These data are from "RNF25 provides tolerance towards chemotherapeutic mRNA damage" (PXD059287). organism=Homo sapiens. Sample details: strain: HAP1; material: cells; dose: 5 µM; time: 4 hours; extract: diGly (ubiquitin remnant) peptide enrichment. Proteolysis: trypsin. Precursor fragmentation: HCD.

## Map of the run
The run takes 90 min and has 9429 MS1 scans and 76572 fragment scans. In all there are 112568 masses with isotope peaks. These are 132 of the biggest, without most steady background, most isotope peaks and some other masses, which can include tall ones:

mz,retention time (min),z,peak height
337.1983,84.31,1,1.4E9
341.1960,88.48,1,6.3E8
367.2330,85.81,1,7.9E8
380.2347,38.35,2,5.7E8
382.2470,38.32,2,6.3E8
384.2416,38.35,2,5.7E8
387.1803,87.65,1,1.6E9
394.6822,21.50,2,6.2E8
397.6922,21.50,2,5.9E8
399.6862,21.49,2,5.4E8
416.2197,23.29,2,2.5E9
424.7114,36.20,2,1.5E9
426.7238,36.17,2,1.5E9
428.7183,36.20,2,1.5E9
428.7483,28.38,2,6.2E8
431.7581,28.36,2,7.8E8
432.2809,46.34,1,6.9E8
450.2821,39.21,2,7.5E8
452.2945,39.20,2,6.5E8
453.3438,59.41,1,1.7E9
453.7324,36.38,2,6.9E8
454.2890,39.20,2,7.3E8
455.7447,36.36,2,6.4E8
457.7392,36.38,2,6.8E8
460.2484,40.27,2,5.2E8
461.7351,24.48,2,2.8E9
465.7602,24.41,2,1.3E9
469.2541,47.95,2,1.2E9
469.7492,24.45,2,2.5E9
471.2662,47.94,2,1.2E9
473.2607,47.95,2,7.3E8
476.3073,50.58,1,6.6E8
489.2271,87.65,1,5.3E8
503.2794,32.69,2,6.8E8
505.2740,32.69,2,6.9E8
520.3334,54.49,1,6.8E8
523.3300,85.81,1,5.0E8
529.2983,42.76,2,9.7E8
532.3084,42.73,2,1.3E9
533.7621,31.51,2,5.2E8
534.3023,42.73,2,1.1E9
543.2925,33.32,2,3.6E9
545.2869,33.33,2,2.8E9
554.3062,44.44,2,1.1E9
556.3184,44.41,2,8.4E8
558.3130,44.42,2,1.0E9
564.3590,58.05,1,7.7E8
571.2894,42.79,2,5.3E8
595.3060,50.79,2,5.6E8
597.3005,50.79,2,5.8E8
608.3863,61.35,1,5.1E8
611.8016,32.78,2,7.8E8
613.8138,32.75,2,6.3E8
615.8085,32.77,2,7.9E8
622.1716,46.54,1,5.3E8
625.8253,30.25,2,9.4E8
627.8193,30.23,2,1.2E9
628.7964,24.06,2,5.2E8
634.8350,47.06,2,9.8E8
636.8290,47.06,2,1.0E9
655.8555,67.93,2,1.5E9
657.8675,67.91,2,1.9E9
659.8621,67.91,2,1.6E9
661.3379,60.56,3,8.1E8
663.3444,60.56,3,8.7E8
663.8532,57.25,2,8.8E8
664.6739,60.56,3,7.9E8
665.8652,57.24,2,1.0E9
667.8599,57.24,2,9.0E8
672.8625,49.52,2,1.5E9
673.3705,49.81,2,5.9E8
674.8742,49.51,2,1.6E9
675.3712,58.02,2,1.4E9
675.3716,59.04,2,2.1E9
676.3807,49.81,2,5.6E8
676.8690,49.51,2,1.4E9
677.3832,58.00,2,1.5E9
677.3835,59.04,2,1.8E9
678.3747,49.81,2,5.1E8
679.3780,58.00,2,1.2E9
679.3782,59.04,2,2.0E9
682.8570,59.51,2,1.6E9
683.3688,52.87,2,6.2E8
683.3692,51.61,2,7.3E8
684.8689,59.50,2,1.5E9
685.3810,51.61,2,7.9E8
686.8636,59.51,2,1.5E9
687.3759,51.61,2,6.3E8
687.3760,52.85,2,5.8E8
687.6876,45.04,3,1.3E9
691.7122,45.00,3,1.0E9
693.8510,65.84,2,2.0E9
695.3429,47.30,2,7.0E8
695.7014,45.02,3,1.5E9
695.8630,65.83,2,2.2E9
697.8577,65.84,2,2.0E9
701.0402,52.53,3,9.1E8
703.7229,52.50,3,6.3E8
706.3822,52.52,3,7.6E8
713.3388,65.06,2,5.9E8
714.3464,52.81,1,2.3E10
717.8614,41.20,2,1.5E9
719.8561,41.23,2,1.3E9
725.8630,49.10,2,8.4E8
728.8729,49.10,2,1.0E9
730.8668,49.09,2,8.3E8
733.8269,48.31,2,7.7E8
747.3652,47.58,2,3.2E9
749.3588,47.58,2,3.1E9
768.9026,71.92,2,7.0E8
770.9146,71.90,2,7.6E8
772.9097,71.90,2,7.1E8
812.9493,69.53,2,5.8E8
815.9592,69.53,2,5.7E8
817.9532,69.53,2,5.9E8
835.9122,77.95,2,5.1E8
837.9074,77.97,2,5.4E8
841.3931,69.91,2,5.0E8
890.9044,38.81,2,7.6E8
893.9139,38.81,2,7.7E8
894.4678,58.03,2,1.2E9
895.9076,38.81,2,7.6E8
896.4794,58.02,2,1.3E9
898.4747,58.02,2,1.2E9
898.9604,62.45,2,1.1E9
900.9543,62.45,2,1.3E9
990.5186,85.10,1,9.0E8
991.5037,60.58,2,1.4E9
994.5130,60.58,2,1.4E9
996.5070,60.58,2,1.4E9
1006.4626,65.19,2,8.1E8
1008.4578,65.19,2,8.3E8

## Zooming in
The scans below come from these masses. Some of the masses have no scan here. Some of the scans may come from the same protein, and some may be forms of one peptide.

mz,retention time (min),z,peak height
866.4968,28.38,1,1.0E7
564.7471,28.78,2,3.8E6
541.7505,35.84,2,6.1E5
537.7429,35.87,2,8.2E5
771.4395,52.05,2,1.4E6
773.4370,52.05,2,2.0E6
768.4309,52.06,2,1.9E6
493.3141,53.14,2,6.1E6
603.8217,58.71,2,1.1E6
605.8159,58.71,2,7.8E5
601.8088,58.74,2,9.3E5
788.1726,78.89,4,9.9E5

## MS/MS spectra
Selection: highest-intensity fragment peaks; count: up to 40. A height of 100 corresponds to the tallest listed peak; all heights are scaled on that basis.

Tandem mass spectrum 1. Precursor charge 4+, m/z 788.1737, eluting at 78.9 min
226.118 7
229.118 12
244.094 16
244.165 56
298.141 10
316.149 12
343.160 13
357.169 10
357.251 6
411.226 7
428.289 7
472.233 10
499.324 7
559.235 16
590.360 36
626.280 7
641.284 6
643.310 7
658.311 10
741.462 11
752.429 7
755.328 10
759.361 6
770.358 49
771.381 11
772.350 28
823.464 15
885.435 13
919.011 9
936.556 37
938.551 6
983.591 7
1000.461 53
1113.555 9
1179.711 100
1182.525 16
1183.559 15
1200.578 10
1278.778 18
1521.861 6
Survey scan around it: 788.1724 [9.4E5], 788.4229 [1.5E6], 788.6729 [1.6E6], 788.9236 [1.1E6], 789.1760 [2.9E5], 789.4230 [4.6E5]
Hits:
#1 DKLDGNELDLSLSDLNEVPVK[GG]ELAALPK (0.99)
Protein: Leucine-rich repeat-containing protein 59 (LRRC59, Q96AG4)
Peaks accounted for:
226.118 7 b2-H2O+
229.118 12 int(LD)
244.094 16 int(NE)
244.165 56 y2+
298.141 10 int(DLS-H2O)
316.149 12 int(DLS)
343.160 13 int(DLN)
357.169 10 n/a
357.251 6 y3+
411.226 7 n/a
428.289 7 y4+
472.233 10 n/a
499.324 7 y5+
559.235 16 n/a
590.360 36 y10++
626.280 7 b6-NH3+
641.284 6 n/a
643.310 7 b6+
658.311 10 n/a
741.462 11 y7+
752.429 7 y13-H2O++
755.328 10 b7-NH3+
759.361 6 n/a
770.358 49 n/a
771.381 11 n/a
772.350 28 b7+
823.464 15 n/a
885.435 13 b8+
919.011 9 y16++
936.556 37 n/a
938.551 6 n/a
983.591 7 y8+
1000.461 53 b9+
1113.555 9 b10+
1179.711 100 y10+
1182.525 16 n/a
1183.559 15 b11-NH3+
1200.578 10 b11+
1278.778 18 y11+
1521.861 6 y13+

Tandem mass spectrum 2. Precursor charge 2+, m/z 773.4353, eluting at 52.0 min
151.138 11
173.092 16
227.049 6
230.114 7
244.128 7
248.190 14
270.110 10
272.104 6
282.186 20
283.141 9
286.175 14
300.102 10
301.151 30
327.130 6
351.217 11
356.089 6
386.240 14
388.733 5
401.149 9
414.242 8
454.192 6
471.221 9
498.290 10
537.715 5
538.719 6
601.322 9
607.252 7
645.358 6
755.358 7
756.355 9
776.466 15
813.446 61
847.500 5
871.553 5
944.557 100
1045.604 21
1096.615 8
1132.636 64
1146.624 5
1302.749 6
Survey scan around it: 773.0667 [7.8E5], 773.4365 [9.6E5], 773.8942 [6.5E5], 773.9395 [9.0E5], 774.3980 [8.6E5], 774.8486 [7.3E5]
Hits:
#1 TAAGISTPAPVAGLGPR[Label:13C(6)15N(4)] (0.99)
Protein: Protein FAM8A1 (FAM8A1, Q9UBU6)
Peaks accounted for:
151.138 11 n/a
173.092 16 b2+
227.049 6 n/a
230.114 7 n/a
244.128 7 b3+
248.190 14 n/a
270.110 10 n/a
272.104 6 n/a
282.186 20 n/a
283.141 9 b4-H2O+
286.175 14 n/a
300.102 10 n/a
301.151 30 b4+
327.130 6 n/a
351.217 11 n/a
356.089 6 n/a
386.240 14 n/a
388.733 5 y8++
401.149 9 n/a
414.242 8 n/a
454.192 6 n/a
471.221 9 n/a
498.290 10 n/a
537.715 5 n/a
538.719 6 n/a
601.322 9 n/a
607.252 7 n/a
645.358 6 n/a
755.358 7 n/a
756.355 9 n/a
776.466 15 y8+
813.446 61 n/a
847.500 5 y9+
871.553 5 n/a
944.557 100 y10+
1045.604 21 y11+
1096.615 8 n/a
1132.636 64 y12+
1146.624 5 n/a
1302.749 6 y14+

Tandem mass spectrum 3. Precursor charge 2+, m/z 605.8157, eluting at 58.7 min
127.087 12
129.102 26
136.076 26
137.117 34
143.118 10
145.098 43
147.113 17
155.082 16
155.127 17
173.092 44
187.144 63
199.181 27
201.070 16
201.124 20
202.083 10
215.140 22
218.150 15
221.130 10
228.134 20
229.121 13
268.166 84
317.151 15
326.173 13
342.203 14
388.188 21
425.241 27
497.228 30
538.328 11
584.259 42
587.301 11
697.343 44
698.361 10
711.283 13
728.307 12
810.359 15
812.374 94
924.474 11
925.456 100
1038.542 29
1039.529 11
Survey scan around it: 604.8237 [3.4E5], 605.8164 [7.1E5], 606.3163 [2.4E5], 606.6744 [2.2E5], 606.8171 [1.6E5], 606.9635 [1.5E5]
Hits:
#1 ATILDLSC[+125.0477]NK[+8.0142] (0.90)
Protein: Leucine-rich repeat-containing protein 59 (LRRC59, Q96AG4)
Peaks accounted for:
127.087 12 n/a
129.102 26 n/a
136.076 26 n/a
137.117 34 y1-H2O+
143.118 10 n/a
145.098 43 a2+
147.113 17 n/a
155.082 16 b2-H2O+
155.127 17 y1+
173.092 44 b2+
187.144 63 int(TI-CO)
199.181 27 n/a
201.070 16 n/a
201.124 20 int(LS)
202.083 10 n/a
215.140 22 int(TI)
218.150 15 n/a
221.130 10 n/a
228.134 20 n/a
229.121 13 int(LD)
268.166 84 b3-H2O+
317.151 15 n/a
326.173 13 n/a
342.203 14 int(ILD)
388.188 21 n/a
425.241 27 n/a
497.228 30 y3+
538.328 11 n/a
584.259 42 y4+
587.301 11 n/a
697.343 44 y5+
698.361 10 n/a
711.283 13 n/a
728.307 12 n/a
810.359 15 n/a
812.374 94 y6+
924.474 11 n/a
925.456 100 y7+
1038.542 29 y8+
1039.529 11 n/a

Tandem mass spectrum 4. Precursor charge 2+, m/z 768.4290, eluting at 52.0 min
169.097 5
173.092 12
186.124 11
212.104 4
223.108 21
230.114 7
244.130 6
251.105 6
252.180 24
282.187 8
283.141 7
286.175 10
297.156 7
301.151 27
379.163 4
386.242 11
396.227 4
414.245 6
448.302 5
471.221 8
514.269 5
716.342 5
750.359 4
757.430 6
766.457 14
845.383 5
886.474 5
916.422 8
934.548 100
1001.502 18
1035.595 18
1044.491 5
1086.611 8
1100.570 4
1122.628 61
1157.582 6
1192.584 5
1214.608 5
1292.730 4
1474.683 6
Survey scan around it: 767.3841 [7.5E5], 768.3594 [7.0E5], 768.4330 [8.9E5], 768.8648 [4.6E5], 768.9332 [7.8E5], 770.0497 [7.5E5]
Against scan 2, this peptide measures about 10.01 Da lighter. Recurring here: scan 2's b2+, b3+ and b4+. Moved by the same mass: scan 2's y8+ to 766.46, y10+ to 934.55, y11+ to 1035.60, y12+ to 1122.63, y14+ to 1292.73.
Hits:
#1 TAAGISTPAPVAGLGPR (0.90)
Protein: Protein FAM8A1 (FAM8A1, Q9UBU6)
Peaks accounted for:
169.097 5 int(PA)
173.092 12 b2+
186.124 11 n/a
212.104 4 n/a
223.108 21 n/a
230.114 7 n/a
244.130 6 b3+
251.105 6 n/a
252.180 24 n/a
282.187 8 n/a
283.141 7 b4-H2O+
286.175 10 n/a
297.156 7 n/a
301.151 27 b4+
379.163 4 n/a
386.242 11 n/a
396.227 4 b5-H2O+
414.245 6 n/a
448.302 5 n/a
471.221 8 n/a
514.269 5 n/a
716.342 5 n/a
750.359 4 n/a
757.430 6 n/a
766.457 14 y8+
845.383 5 n/a
886.474 5 n/a
916.422 8 n/a
934.548 100 y10+
1001.502 18 n/a
1035.595 18 y11+
1044.491 5 n/a
1086.611 8 n/a
1100.570 4 n/a
1122.628 61 y12+
1157.582 6 n/a
1192.584 5 n/a
1214.608 5 n/a
1292.730 4 y14+
1474.683 6 n/a

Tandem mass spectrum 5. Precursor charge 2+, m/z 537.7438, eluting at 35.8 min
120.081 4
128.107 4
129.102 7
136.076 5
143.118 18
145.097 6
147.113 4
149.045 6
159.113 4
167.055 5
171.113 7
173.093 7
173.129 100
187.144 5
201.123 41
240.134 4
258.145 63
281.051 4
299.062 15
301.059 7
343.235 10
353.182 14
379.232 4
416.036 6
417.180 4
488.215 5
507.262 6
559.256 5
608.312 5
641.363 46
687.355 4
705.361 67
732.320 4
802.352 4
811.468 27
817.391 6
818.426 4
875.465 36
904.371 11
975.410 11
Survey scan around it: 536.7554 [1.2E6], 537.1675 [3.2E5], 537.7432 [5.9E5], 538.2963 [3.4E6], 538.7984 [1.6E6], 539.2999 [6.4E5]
Hits:
#1 VAGDC[+125.0477]LDEK (0.90)
Protein: Leucine-rich repeat-containing protein 59 (LRRC59, Q96AG4)
Peaks accounted for:
120.081 4 n/a
128.107 4 n/a
129.102 7 y1-H2O+
136.076 5 n/a
143.118 18 a2+
145.097 6 n/a
147.113 4 y1+
149.045 6 n/a
159.113 4 n/a
167.055 5 n/a
171.113 7 b2+
173.093 7 n/a
173.129 100 n/a
187.144 5 n/a
201.123 41 n/a
240.134 4 n/a
258.145 63 y2-H2O+
281.051 4 n/a
299.062 15 n/a
301.059 7 n/a
343.235 10 n/a
353.182 14 n/a
379.232 4 n/a
416.036 6 n/a
417.180 4 n/a
488.215 5 y8++
507.262 6 n/a
559.256 5 n/a
608.312 5 n/a
641.363 46 n/a
687.355 4 n/a
705.361 67 n/a
732.320 4 y5+
802.352 4 n/a
811.468 27 n/a
817.391 6 n/a
818.426 4 n/a
875.465 36 n/a
904.371 11 y7+
975.410 11 y8+
Probably mixed in: TVGLPTAM[Oxidation]AAK, 2+, precursor 538.30. Ions: b2+ 201.12, y5+ 507.26, y6+ 608.31, y7+ 705.36, y9+ 875.47

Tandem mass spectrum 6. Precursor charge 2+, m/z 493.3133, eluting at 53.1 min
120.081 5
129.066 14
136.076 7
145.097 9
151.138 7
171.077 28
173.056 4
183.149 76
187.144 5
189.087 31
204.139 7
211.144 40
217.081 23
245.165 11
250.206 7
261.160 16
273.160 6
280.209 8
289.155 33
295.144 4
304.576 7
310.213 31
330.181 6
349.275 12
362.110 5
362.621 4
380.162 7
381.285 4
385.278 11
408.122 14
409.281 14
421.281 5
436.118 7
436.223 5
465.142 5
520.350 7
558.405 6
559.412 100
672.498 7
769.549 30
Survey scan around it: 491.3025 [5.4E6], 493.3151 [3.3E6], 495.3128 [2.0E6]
Hits: none found

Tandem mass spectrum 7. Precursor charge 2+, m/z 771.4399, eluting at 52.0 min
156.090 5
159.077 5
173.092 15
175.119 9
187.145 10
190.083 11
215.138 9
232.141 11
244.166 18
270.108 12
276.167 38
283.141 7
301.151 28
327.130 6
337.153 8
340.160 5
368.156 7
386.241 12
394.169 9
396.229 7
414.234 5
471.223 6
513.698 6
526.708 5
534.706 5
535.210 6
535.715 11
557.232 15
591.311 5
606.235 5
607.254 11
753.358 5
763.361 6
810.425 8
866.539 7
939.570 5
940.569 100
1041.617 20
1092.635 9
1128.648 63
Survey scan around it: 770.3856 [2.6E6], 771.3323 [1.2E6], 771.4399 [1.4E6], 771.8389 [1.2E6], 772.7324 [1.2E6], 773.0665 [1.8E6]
Relative to scan 4, the neutral mass is about 6.02 Da heavier. The peaks in common include that scan's b2+ and b4+. Moved by the same mass: that scan's y10+ to 940.57, y11+ to 1041.62, y12+ to 1128.65.
Hits:
#1 TAAGISTPAPVAGLGPR[Label:13C(6)] (0.90)
Protein: Protein FAM8A1 (FAM8A1, Q9UBU6)
Peaks accounted for:
156.090 5 n/a
159.077 5 n/a
173.092 15 b2+
175.119 9 n/a
187.145 10 n/a
190.083 11 n/a
215.138 9 n/a
232.141 11 n/a
244.166 18 n/a
270.108 12 n/a
276.167 38 n/a
283.141 7 b4-H2O+
301.151 28 b4+
327.130 6 n/a
337.153 8 n/a
340.160 5 n/a
368.156 7 n/a
386.241 12 a5+
394.169 9 n/a
396.229 7 b5-H2O+
414.234 5 b5+
471.223 6 n/a
513.698 6 n/a
526.708 5 n/a
534.706 5 n/a
535.210 6 n/a
535.715 11 n/a
557.232 15 n/a
591.311 5 n/a
606.235 5 n/a
607.254 11 n/a
753.358 5 n/a
763.361 6 n/a
810.425 8 n/a
866.539 7 n/a
939.570 5 n/a
940.569 100 y10+
1041.617 20 y11+
1092.635 9 n/a
1128.648 63 y12+

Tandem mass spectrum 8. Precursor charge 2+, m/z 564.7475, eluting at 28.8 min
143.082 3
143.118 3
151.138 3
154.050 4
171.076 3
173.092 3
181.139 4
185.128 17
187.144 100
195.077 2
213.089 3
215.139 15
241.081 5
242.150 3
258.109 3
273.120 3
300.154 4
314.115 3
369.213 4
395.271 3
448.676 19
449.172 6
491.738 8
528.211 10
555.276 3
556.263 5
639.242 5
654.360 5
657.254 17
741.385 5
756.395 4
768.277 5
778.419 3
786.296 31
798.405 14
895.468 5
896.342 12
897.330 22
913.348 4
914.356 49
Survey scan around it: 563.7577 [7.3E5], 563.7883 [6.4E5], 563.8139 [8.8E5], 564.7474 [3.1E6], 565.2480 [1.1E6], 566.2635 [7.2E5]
Hits: unknown

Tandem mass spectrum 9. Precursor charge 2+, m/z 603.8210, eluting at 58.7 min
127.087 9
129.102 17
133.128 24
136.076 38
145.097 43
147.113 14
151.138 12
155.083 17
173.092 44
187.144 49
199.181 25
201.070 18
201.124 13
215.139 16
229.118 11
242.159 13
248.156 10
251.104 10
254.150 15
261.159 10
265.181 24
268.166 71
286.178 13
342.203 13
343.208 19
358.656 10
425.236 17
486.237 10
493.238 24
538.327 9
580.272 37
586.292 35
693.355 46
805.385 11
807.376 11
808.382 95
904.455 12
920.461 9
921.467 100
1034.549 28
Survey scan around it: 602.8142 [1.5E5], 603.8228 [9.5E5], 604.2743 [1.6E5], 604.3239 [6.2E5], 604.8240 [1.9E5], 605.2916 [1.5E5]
Compared with scan 3, the neutral mass is about 3.99 Da lighter. The peaks in common include that scan's b2+. Shifted by that mass: that scan's y1+ to 151.14, y3+ to 493.24, y4+ to 580.27, y5+ to 693.36, y6+ to 808.38.
Hits:
#1 ATILDLSC[+125.0477]NK[+4.0251] (0.90)
Protein: Leucine-rich repeat-containing protein 59 (LRRC59, Q96AG4)
Peaks accounted for:
127.087 9 n/a
129.102 17 n/a
133.128 24 y1-H2O+
136.076 38 n/a
145.097 43 a2+
147.113 14 n/a
151.138 12 y1+
155.083 17 b2-H2O+
173.092 44 b2+
187.144 49 int(TI-CO)
199.181 25 n/a
201.070 18 n/a
201.124 13 int(LS)
215.139 16 int(TI)
229.118 11 int(LD)
242.159 13 n/a
248.156 10 y2-NH3+
251.104 10 n/a
254.150 15 n/a
261.159 10 n/a
265.181 24 y2+
268.166 71 b3-H2O+
286.178 13 b3+
342.203 13 int(ILD)
343.208 19 n/a
358.656 10 n/a
425.236 17 n/a
486.237 10 n/a
493.238 24 y3+
538.327 9 n/a
580.272 37 y4+
586.292 35 n/a
693.355 46 y5+
805.385 11 n/a
807.376 11 n/a
808.382 95 y6+
904.455 12 n/a
920.461 9 n/a
921.467 100 y7+
1034.549 28 y8+

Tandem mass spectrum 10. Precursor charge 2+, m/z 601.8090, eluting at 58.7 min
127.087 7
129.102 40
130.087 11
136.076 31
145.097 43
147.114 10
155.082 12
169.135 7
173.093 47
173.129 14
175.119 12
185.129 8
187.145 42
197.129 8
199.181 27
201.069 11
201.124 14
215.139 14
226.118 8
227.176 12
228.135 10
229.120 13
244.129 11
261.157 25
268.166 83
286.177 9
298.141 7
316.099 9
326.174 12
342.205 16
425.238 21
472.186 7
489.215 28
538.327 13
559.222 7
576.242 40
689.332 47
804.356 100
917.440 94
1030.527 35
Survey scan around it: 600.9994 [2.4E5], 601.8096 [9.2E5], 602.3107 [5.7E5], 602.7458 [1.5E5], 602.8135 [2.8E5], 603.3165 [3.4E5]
Compared with scan 9, the neutral mass is about 4.02 Da lighter. Recurring here: that scan's b2+ and b3+. Moved by the same mass: scan 9's y1+ to 147.11, y2+ to 261.16, y3+ to 489.22, y4+ to 576.24, y5+ to 689.33.
Hits:
#1 ATILDLSC[+125.0477]NK (0.90)
Protein: Leucine-rich repeat-containing protein 59 (LRRC59, Q96AG4)
Peaks accounted for:
127.087 7 n/a
129.102 40 y1-H2O+
130.087 11 y1-NH3+
136.076 31 n/a
145.097 43 a2+
147.114 10 y1+
155.082 12 b2-H2O+
169.135 7 n/a
173.093 47 b2+
173.129 14 int(LS-CO)
175.119 12 n/a
185.129 8 n/a
187.145 42 int(TI-CO)
197.129 8 int(TI-H2O)
199.181 27 int(IL-CO)
201.069 11 n/a
201.124 14 int(LS)
215.139 14 int(TI)
226.118 8 n/a
227.176 12 int(IL)
228.135 10 n/a
229.120 13 int(LD)
244.129 11 y2-NH3+
261.157 25 y2+
268.166 83 b3-H2O+
286.177 9 b3+
298.141 7 n/a
316.099 9 int(SC[+125.0477])
326.174 12 n/a
342.205 16 int(ILD)
425.238 21 n/a
472.186 7 y3-NH3+
489.215 28 y3+
538.327 13 n/a
559.222 7 y4-NH3+
576.242 40 y4+
689.332 47 y5+
804.356 100 y6+
917.440 94 y7+
1030.527 35 y8+

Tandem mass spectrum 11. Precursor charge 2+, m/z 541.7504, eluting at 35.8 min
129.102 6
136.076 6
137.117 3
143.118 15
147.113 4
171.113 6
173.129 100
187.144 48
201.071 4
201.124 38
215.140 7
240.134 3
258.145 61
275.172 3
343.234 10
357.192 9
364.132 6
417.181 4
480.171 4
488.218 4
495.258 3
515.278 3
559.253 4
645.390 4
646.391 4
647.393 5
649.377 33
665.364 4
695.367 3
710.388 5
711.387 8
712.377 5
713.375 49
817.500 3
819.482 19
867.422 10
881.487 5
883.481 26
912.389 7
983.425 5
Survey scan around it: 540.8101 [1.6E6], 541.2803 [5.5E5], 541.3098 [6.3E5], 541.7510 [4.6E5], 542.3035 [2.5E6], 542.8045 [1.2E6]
Hits: not identified

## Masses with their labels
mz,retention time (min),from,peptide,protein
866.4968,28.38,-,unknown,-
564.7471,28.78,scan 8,unknown,-
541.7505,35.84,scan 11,unknown,-
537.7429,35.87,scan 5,VAGDC[+125.0477]LDEK,LRRC59
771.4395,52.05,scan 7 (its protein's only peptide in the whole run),TAAGISTPAPVAGLGPR[Label:13C(6)],FAM8A1 (rests on one peptide)
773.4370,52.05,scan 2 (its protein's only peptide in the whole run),TAAGISTPAPVAGLGPR[Label:13C(6)15N(4)],FAM8A1 (rests on one peptide)
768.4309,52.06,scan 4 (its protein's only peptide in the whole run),TAAGISTPAPVAGLGPR,FAM8A1 (rests on one peptide)
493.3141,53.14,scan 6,unknown,-
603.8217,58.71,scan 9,ATILDLSC[+125.0477]NK[+4.0251],LRRC59
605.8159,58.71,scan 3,ATILDLSC[+125.0477]NK[+8.0142],LRRC59
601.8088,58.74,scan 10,ATILDLSC[+125.0477]NK,LRRC59
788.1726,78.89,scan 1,DKLDGNELDLSLSDLNEVPVK[GG]ELAALPK,LRRC59

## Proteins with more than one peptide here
- Scans 1, 3, 5, 9 and 10: 3 peptides of Leucine-rich repeat-containing protein 59 (LRRC59, Q96AG4). These scans cover residues 13-50 and 127-135 of its 307 residues.